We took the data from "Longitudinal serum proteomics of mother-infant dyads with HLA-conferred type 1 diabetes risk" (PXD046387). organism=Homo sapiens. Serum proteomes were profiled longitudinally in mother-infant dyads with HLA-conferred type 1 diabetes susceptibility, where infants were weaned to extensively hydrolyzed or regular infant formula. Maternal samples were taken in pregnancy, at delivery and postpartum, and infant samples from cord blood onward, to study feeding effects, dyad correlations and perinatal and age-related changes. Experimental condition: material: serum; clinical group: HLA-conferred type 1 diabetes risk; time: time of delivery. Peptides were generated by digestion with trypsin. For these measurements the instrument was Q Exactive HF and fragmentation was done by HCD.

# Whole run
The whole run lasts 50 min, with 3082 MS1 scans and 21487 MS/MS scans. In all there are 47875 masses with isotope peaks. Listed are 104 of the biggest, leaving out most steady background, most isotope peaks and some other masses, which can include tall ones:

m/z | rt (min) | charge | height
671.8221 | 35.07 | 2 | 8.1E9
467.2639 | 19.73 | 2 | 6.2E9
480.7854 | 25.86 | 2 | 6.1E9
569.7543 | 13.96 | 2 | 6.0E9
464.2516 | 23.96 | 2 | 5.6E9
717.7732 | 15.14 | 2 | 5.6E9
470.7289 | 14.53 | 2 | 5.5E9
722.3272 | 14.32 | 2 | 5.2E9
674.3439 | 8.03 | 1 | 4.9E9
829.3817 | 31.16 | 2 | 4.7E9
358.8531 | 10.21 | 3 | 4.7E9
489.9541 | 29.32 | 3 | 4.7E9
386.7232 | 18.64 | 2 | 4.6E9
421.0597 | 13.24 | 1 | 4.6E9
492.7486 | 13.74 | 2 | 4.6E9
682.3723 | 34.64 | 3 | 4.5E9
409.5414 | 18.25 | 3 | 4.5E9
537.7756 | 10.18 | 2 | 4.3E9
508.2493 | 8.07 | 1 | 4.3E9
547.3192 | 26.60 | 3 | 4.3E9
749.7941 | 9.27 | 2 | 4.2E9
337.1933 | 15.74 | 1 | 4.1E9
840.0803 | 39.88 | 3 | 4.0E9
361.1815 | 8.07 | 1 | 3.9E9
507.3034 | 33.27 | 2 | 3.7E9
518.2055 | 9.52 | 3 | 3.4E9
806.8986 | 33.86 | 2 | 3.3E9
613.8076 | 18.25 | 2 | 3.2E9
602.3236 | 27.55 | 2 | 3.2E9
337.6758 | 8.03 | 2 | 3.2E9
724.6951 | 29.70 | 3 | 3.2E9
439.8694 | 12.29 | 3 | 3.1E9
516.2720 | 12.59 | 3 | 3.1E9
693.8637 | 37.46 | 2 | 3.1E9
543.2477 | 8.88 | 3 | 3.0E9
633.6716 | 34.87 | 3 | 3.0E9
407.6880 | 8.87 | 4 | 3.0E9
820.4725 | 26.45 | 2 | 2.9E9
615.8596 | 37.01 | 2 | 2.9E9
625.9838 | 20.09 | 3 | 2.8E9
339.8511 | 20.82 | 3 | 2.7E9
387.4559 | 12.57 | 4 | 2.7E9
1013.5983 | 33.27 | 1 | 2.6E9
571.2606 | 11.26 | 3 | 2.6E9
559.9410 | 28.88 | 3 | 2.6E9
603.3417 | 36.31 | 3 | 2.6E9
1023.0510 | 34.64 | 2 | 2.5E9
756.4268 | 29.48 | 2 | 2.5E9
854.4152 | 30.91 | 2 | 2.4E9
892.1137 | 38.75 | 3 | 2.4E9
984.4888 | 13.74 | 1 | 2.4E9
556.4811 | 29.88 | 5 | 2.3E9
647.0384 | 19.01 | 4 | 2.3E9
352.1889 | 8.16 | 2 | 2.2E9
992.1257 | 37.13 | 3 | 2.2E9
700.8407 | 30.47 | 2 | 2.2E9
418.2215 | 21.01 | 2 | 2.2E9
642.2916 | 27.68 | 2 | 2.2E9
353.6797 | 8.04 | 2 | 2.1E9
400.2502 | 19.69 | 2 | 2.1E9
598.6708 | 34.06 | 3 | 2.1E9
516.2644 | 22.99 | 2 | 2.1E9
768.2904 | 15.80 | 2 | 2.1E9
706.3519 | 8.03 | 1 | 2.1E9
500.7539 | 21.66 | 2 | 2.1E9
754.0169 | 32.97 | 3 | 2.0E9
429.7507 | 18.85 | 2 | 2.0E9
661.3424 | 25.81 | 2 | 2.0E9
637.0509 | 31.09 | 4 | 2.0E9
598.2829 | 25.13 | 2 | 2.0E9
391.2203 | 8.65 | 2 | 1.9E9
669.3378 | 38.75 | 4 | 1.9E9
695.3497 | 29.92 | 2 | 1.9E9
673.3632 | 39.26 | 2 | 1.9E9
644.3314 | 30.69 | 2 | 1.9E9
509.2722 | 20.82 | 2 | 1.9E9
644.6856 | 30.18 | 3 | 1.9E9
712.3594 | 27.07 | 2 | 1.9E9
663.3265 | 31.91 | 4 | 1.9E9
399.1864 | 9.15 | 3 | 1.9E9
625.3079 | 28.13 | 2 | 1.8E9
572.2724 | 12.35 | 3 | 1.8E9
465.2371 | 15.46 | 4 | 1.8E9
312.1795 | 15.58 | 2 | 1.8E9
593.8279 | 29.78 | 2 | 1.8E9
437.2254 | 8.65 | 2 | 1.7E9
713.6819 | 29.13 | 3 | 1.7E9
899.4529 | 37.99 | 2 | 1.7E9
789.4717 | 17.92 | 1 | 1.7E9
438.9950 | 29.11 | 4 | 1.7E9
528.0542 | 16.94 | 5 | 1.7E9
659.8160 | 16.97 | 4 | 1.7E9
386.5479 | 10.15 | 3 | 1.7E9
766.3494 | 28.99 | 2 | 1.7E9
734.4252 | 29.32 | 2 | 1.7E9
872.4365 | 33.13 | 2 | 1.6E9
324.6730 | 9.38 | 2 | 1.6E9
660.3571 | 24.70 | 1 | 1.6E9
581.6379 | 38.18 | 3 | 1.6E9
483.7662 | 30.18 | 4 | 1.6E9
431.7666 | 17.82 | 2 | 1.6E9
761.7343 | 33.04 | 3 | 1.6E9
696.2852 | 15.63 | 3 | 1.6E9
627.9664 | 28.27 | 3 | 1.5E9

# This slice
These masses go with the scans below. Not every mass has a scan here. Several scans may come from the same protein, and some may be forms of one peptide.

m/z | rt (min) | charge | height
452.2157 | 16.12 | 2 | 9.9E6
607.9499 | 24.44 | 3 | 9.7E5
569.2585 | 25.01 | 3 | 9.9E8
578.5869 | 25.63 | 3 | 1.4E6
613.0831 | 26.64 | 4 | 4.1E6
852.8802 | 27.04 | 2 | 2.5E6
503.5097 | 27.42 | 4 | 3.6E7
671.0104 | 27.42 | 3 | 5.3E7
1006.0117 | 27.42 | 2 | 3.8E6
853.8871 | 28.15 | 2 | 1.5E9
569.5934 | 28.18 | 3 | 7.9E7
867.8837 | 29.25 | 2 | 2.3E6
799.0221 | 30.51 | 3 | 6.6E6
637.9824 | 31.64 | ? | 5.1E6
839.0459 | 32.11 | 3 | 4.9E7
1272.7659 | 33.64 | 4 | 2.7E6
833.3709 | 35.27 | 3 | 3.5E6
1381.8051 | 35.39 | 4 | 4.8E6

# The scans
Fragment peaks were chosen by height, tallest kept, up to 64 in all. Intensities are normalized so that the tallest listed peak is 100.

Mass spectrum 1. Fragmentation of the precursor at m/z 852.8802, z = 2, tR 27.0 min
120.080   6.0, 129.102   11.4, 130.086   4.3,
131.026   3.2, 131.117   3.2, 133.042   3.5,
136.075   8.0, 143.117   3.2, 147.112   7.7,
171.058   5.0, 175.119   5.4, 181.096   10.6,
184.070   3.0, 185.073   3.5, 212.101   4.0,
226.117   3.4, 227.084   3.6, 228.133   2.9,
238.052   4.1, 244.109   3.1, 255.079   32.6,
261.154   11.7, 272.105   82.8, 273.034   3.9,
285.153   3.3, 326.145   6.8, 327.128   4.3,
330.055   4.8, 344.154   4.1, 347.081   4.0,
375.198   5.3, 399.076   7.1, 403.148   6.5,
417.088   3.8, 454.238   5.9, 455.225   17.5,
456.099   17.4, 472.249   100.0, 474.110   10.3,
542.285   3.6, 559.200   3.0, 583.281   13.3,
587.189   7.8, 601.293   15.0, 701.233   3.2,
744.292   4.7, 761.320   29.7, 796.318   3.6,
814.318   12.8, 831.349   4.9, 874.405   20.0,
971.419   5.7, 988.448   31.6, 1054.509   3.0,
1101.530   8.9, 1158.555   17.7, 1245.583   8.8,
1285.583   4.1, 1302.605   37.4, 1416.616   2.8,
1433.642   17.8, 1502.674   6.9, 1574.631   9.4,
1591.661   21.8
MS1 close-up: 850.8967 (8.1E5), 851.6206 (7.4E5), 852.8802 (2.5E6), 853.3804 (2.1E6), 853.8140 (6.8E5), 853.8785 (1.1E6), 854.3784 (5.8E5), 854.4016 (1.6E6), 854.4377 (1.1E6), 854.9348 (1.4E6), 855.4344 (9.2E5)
Putative IDs: no peptide assigned

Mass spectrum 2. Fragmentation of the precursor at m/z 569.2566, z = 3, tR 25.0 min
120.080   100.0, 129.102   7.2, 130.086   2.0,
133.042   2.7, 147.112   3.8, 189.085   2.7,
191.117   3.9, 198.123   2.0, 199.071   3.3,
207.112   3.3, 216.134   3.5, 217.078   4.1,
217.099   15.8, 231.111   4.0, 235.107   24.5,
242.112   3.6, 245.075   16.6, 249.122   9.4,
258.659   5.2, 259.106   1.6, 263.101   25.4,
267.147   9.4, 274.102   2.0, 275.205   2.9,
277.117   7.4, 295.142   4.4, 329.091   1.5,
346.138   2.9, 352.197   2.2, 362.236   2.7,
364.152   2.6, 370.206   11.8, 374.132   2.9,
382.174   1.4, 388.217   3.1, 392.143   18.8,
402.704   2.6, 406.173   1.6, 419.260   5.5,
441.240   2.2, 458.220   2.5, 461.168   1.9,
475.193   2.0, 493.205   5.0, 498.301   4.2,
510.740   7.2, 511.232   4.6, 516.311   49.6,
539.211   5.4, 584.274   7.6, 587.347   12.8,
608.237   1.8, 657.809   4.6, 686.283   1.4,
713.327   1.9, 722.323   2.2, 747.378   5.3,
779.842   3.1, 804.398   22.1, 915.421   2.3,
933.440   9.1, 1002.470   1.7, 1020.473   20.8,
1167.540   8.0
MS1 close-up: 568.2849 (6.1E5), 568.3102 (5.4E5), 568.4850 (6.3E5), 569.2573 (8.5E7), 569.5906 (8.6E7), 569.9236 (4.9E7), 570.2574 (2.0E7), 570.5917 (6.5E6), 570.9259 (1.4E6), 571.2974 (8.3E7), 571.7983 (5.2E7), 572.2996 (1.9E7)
Putative IDs:
* FDEFFSEGC(cam)APGSKK [99%]
From: Serotransferrin (TF, P02787)
Peak assignments: 120.080 -> imm F | 129.102 -> y1-H2O | 130.086 -> y1-NH3 | 133.042 -> imm C(cam) | 147.112 -> y1 | 198.123 -> internal SK-H2O | 216.134 -> internal SK | 235.107 -> a2 | 242.112 -> internal PGS | 245.075 -> internal DE | 249.122 -> internal EF-CO | 258.659 -> y5²⁺ | 259.106 -> internal EF-H2O | 263.101 -> b2 | 267.147 -> internal FF-CO | 274.102 -> internal SEG | 275.205 -> y2 | 277.117 -> internal EF | 295.142 -> internal FF | 362.236 -> y3 | 364.152 -> a3 | 370.206 -> internal PGSK | 374.132 -> b3-H2O | 382.174 -> internal FFS | 392.143 -> b3 | 402.704 -> y8²⁺ | 419.260 -> y4 | 458.220 -> y9-H2O²⁺ | 498.301 -> y5-H2O | 510.740 -> y10²⁺ | 516.311 -> y5 | 539.211 -> b4 | 584.274 -> y11²⁺ | 587.347 -> y6 | 657.809 -> y12²⁺ | 686.283 -> b5 | 713.327 -> y13-H2O²⁺ | 722.323 -> y13²⁺ | 747.378 -> y7 | 779.842 -> y14²⁺ | 804.398 -> y8 | 933.440 -> y9 | 1002.470 -> y10-H2O | 1020.473 -> y10 | 1167.540 -> y11

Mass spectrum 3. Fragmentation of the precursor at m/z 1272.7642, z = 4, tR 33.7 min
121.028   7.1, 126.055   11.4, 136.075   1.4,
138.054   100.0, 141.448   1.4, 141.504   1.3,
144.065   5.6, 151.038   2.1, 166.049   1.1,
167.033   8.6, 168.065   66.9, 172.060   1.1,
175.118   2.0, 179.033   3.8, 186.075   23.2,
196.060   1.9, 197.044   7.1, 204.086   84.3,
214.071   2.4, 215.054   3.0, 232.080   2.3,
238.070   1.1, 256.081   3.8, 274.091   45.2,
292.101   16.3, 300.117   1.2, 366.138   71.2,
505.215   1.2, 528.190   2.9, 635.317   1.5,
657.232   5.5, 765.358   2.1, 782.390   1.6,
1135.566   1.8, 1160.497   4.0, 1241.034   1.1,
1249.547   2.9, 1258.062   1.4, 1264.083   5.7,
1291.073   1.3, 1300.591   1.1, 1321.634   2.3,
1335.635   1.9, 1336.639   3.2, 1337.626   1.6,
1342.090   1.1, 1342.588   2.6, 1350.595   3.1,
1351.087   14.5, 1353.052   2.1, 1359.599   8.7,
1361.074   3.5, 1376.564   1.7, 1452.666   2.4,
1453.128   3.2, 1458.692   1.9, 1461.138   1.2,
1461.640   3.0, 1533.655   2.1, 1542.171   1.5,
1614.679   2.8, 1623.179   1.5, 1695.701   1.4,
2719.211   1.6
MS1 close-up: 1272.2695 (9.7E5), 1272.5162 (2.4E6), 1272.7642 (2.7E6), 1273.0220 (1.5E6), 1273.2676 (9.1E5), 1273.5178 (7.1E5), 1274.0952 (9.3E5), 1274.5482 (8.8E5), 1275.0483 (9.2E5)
Putative IDs:
* QQQHLFGSNVTDC(cam)SGNFC(cam)LFR carrying about 2571 Da of N-glycan of unsettled composition, taking the precursor as the M+2 isotope peak [90%]
From: Serotransferrin (TF, P02787)
Peak assignments: 138.054 -> oxonium HexNAc fragment | 144.065 -> oxonium HexNAc fragment | 168.065 -> oxonium HexNAc-2H2O | 175.118 -> y1 | 186.075 -> oxonium HexNAc-H2O | 204.086 -> oxonium HexNAc | 274.091 -> oxonium NeuAc-H2O | 292.101 -> oxonium NeuAc | 366.138 -> oxonium HexHexNAc | 505.215 -> b4-NH3 | 528.190 -> oxonium Hex2HexNAc | 635.317 -> b5 | 657.232 -> oxonium HexHexNAcNeuAc | 765.358 -> b6-NH3 | 782.390 -> b6 | 1160.497 -> y9 | 1258.062 -> Y0²⁺ | 1337.626 -> b12-H2O | 1359.599 -> Y1²⁺ | 1376.564 -> y11 | 1461.138 -> Y2²⁺ | 1461.640 -> Y2²⁺ isotope | 1542.171 -> Y3²⁺ | 1623.179 -> Y4²⁺

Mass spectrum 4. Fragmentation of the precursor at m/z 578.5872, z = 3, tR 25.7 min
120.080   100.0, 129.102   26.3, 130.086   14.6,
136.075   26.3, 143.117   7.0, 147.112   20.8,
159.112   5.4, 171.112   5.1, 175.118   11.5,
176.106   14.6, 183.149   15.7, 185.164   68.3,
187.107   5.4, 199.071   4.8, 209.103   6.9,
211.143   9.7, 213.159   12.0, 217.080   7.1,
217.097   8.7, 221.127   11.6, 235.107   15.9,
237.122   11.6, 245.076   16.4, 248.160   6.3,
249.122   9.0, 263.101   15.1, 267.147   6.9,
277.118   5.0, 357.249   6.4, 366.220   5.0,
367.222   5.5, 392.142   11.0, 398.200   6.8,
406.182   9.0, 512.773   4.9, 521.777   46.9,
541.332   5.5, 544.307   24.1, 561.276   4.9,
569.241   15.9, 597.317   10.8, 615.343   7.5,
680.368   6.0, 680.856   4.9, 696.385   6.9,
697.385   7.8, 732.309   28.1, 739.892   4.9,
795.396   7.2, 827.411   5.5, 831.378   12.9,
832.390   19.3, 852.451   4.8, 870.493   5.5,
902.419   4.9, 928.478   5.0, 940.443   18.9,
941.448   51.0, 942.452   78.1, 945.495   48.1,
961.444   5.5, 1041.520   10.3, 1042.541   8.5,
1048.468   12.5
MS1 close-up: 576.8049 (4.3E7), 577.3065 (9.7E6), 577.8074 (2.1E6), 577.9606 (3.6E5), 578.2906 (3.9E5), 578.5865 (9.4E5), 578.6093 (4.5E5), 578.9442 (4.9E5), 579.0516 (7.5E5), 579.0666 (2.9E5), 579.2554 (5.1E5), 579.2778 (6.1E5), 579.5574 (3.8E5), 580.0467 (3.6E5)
Putative IDs:
* FDEFFSEGC(cam)APGS(fo)KK [45%]
* FDEFFSEGC(cam)APGSK(fo)K [40%]
The fragments leave the site open.
From: Serotransferrin (TF, P02787)
Peak assignments (first sequence): 120.080 -> imm F | 129.102 -> y1-H2O | 130.086 -> y1-NH3 | 147.112 -> y1 | 187.107 -> y3-NH3²⁺ | 235.107 -> a2 | 263.101 -> b2 | 392.142 -> b3 | 398.200 -> internal PGS(fo)K | 544.307 -> y5 | 615.343 -> y6 | 832.390 -> y8 | 961.444 -> y9 | 1048.468 -> y10

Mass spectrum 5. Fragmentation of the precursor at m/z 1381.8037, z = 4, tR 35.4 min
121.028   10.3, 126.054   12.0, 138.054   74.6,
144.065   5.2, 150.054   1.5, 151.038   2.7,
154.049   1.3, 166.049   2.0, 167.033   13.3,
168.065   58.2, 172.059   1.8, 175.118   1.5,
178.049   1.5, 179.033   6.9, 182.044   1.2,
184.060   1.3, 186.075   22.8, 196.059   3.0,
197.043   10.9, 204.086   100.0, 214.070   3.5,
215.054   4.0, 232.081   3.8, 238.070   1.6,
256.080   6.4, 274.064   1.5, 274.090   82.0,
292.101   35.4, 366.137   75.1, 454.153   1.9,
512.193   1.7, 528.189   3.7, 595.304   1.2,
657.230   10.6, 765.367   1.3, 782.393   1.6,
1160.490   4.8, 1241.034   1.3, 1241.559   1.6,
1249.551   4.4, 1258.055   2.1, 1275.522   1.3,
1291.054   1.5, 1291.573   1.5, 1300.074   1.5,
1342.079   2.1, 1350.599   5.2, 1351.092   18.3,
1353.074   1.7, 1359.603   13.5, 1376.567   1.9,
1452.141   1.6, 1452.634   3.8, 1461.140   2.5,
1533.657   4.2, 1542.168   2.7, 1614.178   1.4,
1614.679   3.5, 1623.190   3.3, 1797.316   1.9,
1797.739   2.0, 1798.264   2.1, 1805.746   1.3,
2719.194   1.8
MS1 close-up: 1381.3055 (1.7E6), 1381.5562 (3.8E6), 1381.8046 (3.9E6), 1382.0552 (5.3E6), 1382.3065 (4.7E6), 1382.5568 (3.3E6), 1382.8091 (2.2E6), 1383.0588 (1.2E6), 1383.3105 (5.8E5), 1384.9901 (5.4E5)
Putative IDs: unidentified

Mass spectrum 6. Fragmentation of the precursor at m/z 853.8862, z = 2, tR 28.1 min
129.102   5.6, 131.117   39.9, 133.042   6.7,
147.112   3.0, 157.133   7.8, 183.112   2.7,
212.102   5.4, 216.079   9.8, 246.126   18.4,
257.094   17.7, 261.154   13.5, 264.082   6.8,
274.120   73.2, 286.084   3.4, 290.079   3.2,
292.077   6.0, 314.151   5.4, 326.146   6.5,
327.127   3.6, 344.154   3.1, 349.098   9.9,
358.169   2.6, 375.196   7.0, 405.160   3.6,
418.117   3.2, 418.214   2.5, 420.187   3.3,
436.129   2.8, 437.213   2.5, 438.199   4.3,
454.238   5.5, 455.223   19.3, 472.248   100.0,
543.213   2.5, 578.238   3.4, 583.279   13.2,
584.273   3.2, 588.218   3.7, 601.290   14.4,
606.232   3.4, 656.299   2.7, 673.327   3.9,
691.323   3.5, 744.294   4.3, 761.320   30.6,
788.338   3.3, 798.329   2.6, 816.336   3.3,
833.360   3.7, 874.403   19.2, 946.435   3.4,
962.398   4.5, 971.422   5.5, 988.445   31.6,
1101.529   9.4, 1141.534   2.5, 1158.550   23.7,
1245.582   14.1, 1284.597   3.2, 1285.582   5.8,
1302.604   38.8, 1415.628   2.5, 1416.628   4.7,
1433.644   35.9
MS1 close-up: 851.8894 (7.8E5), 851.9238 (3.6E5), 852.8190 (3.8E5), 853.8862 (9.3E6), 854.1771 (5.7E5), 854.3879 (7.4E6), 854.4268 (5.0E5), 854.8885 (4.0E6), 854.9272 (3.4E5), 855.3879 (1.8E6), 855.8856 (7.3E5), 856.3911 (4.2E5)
Putative IDs:
* LC(cam)MGSGLNLC(cam)EPNNK [99%]
From: Serotransferrin (TF, P02787)
Peak assignments: 129.102 -> y1-H2O | 133.042 -> imm C(cam) | 147.112 -> y1 | 212.102 -> internal PN | 246.126 -> a2 | 261.154 -> y2 | 264.082 -> internal C(cam)M-CO | 274.120 -> b2 | 290.079 -> internal C(cam)E | 292.077 -> internal C(cam)M | 326.146 -> internal PNN | 349.098 -> internal C(cam)MG | 358.169 -> y3-NH3 | 375.196 -> y3 | 405.160 -> b3 | 436.129 -> internal C(cam)MGS | 454.238 -> y4-H2O | 455.223 -> y4-NH3 | 472.248 -> y4 | 578.238 -> a6 | 583.279 -> y5-H2O | 588.218 -> b6-H2O | 601.290 -> y5 | 606.232 -> b6 | 744.294 -> y6-NH3 | 761.320 -> y6 | 788.338 -> y14-H2O²⁺ | 816.336 -> b8-NH3 | 833.360 -> b8 | 874.403 -> y7 | 946.435 -> b9 | 971.422 -> y8-NH3 | 988.445 -> y8 | 1101.529 -> y9 | 1141.534 -> y10-NH3 | 1158.550 -> y10 | 1245.582 -> y11 | 1284.597 -> y12-H2O | 1285.582 -> y12-NH3 | 1302.604 -> y12 | 1415.628 -> y13-H2O | 1416.628 -> y13-NH3 | 1433.644 -> y13

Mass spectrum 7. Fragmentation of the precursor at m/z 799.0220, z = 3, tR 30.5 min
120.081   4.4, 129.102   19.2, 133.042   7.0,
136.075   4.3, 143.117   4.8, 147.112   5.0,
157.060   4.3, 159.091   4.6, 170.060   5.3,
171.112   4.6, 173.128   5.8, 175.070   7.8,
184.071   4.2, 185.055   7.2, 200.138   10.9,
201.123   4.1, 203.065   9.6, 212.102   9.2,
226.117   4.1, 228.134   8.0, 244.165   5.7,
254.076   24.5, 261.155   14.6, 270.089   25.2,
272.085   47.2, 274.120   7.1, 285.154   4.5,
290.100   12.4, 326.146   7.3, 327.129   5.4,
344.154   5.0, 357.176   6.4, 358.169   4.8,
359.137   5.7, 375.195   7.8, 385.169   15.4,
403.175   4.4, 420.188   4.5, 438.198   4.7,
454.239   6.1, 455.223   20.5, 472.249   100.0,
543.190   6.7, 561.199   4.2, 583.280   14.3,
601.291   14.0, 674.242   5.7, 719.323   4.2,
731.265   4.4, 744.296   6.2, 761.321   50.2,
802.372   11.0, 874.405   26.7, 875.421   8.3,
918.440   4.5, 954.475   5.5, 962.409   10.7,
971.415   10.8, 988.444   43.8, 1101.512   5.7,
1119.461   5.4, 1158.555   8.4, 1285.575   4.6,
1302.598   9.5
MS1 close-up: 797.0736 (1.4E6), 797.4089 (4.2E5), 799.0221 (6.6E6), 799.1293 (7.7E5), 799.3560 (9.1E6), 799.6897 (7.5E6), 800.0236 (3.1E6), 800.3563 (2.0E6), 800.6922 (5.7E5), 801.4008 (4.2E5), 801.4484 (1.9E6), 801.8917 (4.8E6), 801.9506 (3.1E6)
Putative IDs: not identified

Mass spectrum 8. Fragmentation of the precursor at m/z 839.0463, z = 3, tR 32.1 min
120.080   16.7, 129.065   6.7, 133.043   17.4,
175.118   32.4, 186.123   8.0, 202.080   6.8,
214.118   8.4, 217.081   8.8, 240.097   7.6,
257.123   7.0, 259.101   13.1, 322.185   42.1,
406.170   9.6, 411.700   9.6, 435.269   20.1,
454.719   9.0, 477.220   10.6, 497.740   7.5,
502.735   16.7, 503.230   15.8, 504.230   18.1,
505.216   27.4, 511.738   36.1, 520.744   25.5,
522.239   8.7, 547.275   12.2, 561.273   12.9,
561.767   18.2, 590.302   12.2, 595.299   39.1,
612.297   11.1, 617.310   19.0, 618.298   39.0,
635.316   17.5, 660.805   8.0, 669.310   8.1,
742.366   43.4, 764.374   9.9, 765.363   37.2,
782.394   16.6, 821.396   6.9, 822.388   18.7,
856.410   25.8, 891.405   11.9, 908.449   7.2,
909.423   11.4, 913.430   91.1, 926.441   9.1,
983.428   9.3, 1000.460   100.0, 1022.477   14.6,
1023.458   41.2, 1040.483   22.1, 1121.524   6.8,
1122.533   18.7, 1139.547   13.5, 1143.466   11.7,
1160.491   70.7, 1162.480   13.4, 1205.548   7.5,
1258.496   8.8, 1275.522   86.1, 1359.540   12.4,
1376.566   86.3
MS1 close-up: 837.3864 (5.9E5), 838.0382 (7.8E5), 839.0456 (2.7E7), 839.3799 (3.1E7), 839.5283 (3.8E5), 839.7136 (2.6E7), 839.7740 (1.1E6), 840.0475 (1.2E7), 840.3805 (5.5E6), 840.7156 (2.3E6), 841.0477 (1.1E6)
Putative IDs:
* QQQHLFGSNVTDC(cam)SGNFC(cam)LFR [99%]
From: Serotransferrin (TF, P02787)
Peak assignments: 120.080 -> imm F | 133.043 -> imm C(cam) | 175.118 -> y1 | 186.123 -> internal NV-CO | 202.080 -> internal SN | 214.118 -> internal NV | 217.081 -> internal TD | 240.097 -> b2-NH3 | 257.123 -> b2 | 259.101 -> internal GSN | 322.185 -> y2 | 406.170 -> internal FGSN | 411.700 -> b7-NH3²⁺ | 435.269 -> y3 | 454.719 -> b8-H2O²⁺ | 504.230 -> b4-H2O | 505.216 -> b4-NH3 | 511.738 -> b9-H2O²⁺ | 520.744 -> b9²⁺ | 522.239 -> b4 | 561.273 -> b10-H2O²⁺ | 561.767 -> b10-NH3²⁺ | 595.299 -> y4 | 612.297 -> b11-NH3²⁺ | 617.310 -> b5-H2O | 618.298 -> b5-NH3 | 635.316 -> b5 | 669.310 -> b12-H2O²⁺ | 742.366 -> y5 | 764.374 -> b6-H2O | 765.363 -> b6-NH3 | 782.394 -> b6 | 821.396 -> b7-H2O | 822.388 -> b7-NH3 | 856.410 -> y6 | 909.423 -> b8-NH3 | 913.430 -> y7 | 926.441 -> b8 | 983.428 -> y8-NH3 | 1000.460 -> y8 | 1022.477 -> b9-H2O | 1023.458 -> b9-NH3 | 1040.483 -> b9 | 1122.533 -> b10-NH3 | 1139.547 -> b10 | 1143.466 -> y9-NH3 | 1160.491 -> y9 | 1162.480 -> b20-NH3²⁺ | 1258.496 -> y10-NH3 | 1275.522 -> y10 | 1359.540 -> y11-NH3 | 1376.566 -> y11

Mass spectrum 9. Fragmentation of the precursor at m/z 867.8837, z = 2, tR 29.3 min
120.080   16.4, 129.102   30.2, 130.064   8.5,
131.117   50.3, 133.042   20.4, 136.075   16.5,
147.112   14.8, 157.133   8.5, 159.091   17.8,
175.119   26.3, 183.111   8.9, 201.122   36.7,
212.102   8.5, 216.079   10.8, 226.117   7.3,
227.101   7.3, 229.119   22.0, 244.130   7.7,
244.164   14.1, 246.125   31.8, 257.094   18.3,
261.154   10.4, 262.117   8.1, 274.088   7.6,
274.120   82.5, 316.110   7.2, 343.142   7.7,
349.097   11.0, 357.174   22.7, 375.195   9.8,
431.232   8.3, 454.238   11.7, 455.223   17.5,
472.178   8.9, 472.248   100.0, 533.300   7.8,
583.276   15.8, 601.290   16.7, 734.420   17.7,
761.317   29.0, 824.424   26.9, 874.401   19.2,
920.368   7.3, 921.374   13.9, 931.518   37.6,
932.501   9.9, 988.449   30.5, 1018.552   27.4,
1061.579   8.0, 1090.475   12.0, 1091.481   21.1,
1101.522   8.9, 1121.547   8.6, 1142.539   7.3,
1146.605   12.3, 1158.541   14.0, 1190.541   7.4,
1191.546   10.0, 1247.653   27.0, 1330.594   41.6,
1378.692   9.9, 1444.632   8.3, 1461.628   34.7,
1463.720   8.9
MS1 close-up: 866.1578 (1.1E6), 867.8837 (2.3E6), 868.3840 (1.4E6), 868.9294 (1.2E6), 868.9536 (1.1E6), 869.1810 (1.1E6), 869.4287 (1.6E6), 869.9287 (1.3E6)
Against scan 6, this peptide measures about 27.99 Da heavier. The peaks in common include scan 6's y3, y4, y5, y6, y7, y8, y9 and y10. Shifted by that mass: scan 6's y12 to 1330.594, y13 to 1461.628.
Putative IDs:
* LC(cam)MGS(fo)GLNLC(cam)EPNNK [90%]
From: Serotransferrin (TF, P02787)
Peak assignments: 129.102 -> y1-H2O | 133.042 -> imm C(cam) | 147.112 -> y1 | 212.102 -> internal PN | 227.101 -> internal EP | 244.130 -> y2-NH3 | 246.125 -> a2 | 261.154 -> y2 | 274.120 -> b2 | 349.097 -> internal C(cam)MG | 375.195 -> y3 | 454.238 -> y4-H2O | 455.223 -> y4-NH3 | 472.248 -> y4 | 583.276 -> y5-H2O | 601.290 -> y5 | 761.317 -> y6 | 874.401 -> y7 | 988.449 -> y8 | 1101.522 -> y9 | 1158.541 -> y10 | 1330.594 -> y12 | 1461.628 -> y13

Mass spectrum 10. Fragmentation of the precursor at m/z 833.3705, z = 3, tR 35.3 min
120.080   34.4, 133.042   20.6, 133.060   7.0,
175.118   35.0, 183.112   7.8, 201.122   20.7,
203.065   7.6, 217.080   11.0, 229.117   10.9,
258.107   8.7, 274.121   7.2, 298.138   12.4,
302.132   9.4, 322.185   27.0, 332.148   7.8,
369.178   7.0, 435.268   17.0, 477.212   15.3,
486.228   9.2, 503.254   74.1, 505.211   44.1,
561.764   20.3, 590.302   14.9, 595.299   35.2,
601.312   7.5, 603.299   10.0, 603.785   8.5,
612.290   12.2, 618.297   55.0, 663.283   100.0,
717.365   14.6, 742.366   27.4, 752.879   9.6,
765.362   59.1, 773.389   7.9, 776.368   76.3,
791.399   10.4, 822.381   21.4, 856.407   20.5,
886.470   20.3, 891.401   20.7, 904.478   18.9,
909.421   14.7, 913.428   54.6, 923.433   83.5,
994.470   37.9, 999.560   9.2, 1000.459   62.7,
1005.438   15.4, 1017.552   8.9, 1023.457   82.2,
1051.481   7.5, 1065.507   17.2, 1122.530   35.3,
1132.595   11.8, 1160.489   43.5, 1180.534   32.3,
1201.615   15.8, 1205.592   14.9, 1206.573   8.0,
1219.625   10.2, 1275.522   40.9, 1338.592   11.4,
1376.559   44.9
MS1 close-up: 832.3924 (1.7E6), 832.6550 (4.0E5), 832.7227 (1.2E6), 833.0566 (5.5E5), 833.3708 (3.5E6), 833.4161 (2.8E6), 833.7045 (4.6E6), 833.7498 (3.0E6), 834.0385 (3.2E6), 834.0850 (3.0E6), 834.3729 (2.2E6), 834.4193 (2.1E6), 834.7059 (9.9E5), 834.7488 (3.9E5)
Relative to scan 8, this peptide measures about 17.03 Da lighter. The peaks in common include that scan's y4, y5, y6, y7, y8, y9, y10 and y11. Shifted by that mass: that scan's b4 to 505.211, b5 to 618.297, b6 to 765.362, b8 to 909.421, b9 to 1023.457.
Putative IDs:
* (pyro)-QQQHLFGSNVTDC(cam)SGNFC(cam)LFR [99%]
From: Serotransferrin (TF, P02787)
Peak assignments: 120.080 -> imm F | 133.042 -> imm C(cam) | 175.118 -> y1 | 183.112 -> internal VT-H2O | 201.122 -> internal VT | 217.080 -> internal TD | 274.121 -> internal C(cam)L | 322.185 -> y2 | 435.268 -> y3 | 505.211 -> b4 | 561.764 -> b10²⁺ | 590.302 -> a5 | 595.299 -> y4 | 612.290 -> b11²⁺ | 618.297 -> b5 | 742.366 -> y5 | 765.362 -> b6 | 822.381 -> b7 | 856.407 -> y6 | 891.401 -> b8-H2O | 909.421 -> b8 | 913.428 -> y7 | 1000.459 -> y8 | 1005.438 -> b9-H2O | 1023.457 -> b9 | 1122.530 -> b10 | 1160.489 -> y9 | 1275.522 -> y10 | 1338.592 -> b12 | 1376.559 -> y11

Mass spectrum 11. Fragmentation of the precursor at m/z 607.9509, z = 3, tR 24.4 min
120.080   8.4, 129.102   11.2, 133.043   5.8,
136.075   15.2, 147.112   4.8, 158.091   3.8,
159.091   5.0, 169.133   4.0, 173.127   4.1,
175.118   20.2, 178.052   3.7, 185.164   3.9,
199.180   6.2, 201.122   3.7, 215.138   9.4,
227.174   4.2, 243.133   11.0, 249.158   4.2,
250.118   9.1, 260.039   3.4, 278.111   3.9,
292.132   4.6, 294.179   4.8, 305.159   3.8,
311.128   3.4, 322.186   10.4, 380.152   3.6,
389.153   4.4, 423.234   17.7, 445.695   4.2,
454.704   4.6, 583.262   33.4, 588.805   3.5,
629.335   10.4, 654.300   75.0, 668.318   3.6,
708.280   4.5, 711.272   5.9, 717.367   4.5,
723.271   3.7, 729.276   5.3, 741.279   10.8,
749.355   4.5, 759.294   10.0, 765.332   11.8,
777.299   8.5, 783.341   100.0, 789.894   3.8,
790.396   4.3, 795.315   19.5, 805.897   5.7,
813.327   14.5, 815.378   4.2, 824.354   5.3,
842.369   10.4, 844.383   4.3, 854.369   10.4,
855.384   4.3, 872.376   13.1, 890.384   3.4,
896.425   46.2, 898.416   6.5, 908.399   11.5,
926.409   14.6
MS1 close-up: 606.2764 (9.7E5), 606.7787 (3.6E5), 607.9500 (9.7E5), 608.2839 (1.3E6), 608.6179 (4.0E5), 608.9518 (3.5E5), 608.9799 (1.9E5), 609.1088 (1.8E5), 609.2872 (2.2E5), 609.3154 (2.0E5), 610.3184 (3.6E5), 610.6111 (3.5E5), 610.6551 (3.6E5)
Putative IDs:
* K(hex)C(cam)STSSLLEAC(cam)TFR [70%]
From: Serotransferrin (TF, P02787), if the peptide is right
Peak assignments: 120.080 -> imm F | 133.043 -> imm C(cam) | 158.091 -> y1-NH3 | 173.127 -> internal SL-CO | 175.118 -> y1 | 199.180 -> internal LL-CO | 201.122 -> internal SL | 215.138 -> internal LE-CO | 227.174 -> internal LL | 243.133 -> internal LE | 292.132 -> y4²⁺ | 305.159 -> y2-NH3 | 311.128 -> b4-H2O²⁺ | 322.186 -> y2 | 423.234 -> y3 | 454.704 -> b7-H2O²⁺ | 583.262 -> y4 | 654.300 -> y5 | 708.280 -> b5-H2O | 765.332 -> y6-H2O | 783.341 -> y6 | 795.315 -> b6-H2O | 813.327 -> b6 | 824.354 -> b13²⁺ | 896.425 -> y7 | 898.416 -> a7 | 908.399 -> b7-H2O | 926.409 -> b7

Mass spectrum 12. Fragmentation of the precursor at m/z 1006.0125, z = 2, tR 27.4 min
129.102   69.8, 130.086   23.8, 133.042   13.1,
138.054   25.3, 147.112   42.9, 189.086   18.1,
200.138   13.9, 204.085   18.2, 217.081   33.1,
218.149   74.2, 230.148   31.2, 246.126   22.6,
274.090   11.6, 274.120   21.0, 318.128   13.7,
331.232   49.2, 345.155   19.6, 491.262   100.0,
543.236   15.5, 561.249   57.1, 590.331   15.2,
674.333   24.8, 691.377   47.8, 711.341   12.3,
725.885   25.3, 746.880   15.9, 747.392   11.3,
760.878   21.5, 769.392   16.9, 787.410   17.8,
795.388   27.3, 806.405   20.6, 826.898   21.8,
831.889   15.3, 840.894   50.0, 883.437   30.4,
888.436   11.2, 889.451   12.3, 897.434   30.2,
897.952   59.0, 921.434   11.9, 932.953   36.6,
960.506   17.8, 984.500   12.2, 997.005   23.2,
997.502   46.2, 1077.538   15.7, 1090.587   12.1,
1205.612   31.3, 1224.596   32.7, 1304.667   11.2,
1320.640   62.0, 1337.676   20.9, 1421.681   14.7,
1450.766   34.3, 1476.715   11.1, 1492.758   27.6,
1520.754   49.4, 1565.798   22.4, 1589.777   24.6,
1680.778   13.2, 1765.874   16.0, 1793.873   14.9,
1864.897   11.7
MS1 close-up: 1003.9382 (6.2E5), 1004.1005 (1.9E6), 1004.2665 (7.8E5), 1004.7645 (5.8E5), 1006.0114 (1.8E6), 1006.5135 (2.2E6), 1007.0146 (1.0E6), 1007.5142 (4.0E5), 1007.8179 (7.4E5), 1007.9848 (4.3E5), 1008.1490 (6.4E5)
Putative IDs:
* SETKDLLFRDDTVC(cam)LAK [99%]
From: Serotransferrin (TF, P02787)
Peak assignments: 129.102 -> y1-H2O | 130.086 -> y1-NH3 | 133.042 -> imm C(cam) | 147.112 -> y1 | 189.086 -> a2 | 200.138 -> y2-H2O | 217.081 -> b2 | 218.149 -> y2 | 230.148 -> internal TK | 246.126 -> internal C(cam)L-CO | 274.120 -> internal C(cam)L | 318.128 -> b3 | 331.232 -> y3 | 345.155 -> internal C(cam)LA | 491.262 -> y4 | 543.236 -> b5-H2O | 561.249 -> b5 | 590.331 -> y5 | 674.333 -> b6 | 691.377 -> y6 | 711.341 -> b12²⁺ | 725.885 -> y12²⁺ | 760.878 -> b13²⁺ | 787.410 -> b7 | 806.405 -> y7 | 831.889 -> b14-H2O²⁺ | 840.894 -> b14²⁺ | 888.436 -> b15-H2O²⁺ | 889.451 -> y15-NH3²⁺ | 897.434 -> b15²⁺ | 921.434 -> y8 | 932.953 -> b16²⁺ | 997.005 -> p-H2O²⁺ | 997.502 -> p-NH3²⁺ | 1077.538 -> y9 | 1090.587 -> b9 | 1205.612 -> b10 | 1224.596 -> y10 | 1320.640 -> b11 | 1337.676 -> y11 | 1421.681 -> b12 | 1450.766 -> y12 | 1492.758 -> a13 | 1520.754 -> b13 | 1565.798 -> y13 | 1680.778 -> b14 | 1765.874 -> a15 | 1793.873 -> b15 | 1864.897 -> b16

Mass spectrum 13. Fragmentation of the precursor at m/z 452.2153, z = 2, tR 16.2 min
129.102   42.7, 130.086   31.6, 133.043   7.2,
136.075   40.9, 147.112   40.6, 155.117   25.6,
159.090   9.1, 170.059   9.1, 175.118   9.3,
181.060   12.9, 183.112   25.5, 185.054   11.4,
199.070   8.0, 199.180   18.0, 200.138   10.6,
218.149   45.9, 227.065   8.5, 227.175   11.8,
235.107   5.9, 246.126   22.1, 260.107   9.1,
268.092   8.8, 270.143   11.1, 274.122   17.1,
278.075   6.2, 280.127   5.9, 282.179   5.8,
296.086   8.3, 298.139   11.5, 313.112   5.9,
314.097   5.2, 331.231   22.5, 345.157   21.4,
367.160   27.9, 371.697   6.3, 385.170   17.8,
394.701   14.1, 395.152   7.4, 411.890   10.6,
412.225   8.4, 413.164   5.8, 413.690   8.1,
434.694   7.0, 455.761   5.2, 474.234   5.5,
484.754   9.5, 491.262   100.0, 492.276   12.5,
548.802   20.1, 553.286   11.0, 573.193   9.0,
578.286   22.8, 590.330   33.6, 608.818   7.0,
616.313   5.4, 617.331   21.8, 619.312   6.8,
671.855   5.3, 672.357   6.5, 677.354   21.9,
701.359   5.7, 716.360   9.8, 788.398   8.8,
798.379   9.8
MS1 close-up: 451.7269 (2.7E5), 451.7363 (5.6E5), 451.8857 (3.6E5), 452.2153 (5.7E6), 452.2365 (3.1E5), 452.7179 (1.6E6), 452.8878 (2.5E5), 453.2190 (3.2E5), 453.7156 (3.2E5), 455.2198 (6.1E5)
Putative IDs:
* DD(-h2o)TVC(cam)LAK [40%]
* DDT(-h2o)VC(cam)LAK [30%]
* D(-h2o)DTVC(cam)LAK [15%]
The fragments leave the site open.
From: Serotransferrin (TF, P02787)
Peak assignments (first sequence): 129.102 -> y1-H2O | 130.086 -> y1-NH3 | 133.043 -> imm C(cam) | 147.112 -> y1 | 185.054 -> a2 | 200.138 -> y2-H2O | 218.149 -> y2 | 280.127 -> internal D(-h2o)TV-H2O | 296.086 -> b3-H2O | 298.139 -> internal D(-h2o)TV | 314.097 -> b3 | 331.231 -> y3 | 345.157 -> internal C(cam)LA | 385.170 -> a4 | 394.701 -> y7²⁺ | 395.152 -> b4-H2O | 413.164 -> b4 | 474.234 -> y4-NH3 | 491.262 -> y4 | 573.193 -> b5 | 590.330 -> y5 | 788.398 -> y7

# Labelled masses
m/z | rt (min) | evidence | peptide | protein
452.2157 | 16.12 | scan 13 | DD(-h2o)TVC(cam)LAK (site uncertain) | TF
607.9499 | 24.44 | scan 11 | K(hex)C(cam)STSSLLEAC(cam)TFR (uncertain) | TF, if the peptide is right
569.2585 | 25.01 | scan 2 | FDEFFSEGC(cam)APGSKK | TF
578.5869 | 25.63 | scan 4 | FDEFFSEGC(cam)APGS(fo)KK (site uncertain) | TF
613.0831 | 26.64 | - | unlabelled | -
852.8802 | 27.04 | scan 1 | unlabelled | -
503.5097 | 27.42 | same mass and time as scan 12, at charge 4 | SETKDLLFRDDTVC(cam)LAK | TF
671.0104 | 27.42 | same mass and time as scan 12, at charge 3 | SETKDLLFRDDTVC(cam)LAK | TF
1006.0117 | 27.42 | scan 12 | SETKDLLFRDDTVC(cam)LAK | TF
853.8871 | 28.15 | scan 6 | LC(cam)MGSGLNLC(cam)EPNNK | TF
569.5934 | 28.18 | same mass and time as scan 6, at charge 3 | LC(cam)MGSGLNLC(cam)EPNNK | TF
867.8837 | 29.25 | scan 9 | LC(cam)MGS(fo)GLNLC(cam)EPNNK | TF
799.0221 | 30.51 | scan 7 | unlabelled | -
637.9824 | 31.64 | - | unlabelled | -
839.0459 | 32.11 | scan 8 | QQQHLFGSNVTDC(cam)SGNFC(cam)LFR | TF
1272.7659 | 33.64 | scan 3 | QQQHLFGSNVTDC(cam)SGNFC(cam)LFR carrying about 2571 Da of N-glycan of unsettled composition, taking the precursor as the M+2 isotope peak | TF
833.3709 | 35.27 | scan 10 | (pyro)-QQQHLFGSNVTDC(cam)SGNFC(cam)LFR | TF
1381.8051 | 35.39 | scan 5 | unlabelled | -

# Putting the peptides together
- Scans 2, 3, 4, 6, 8, 9, 10, 12 and 13: 5 peptides of Serotransferrin (TF, P02787). These scans cover residues 495-509, 516-530 and 622-659 of its 698 residues. Scan 11 may belong here too.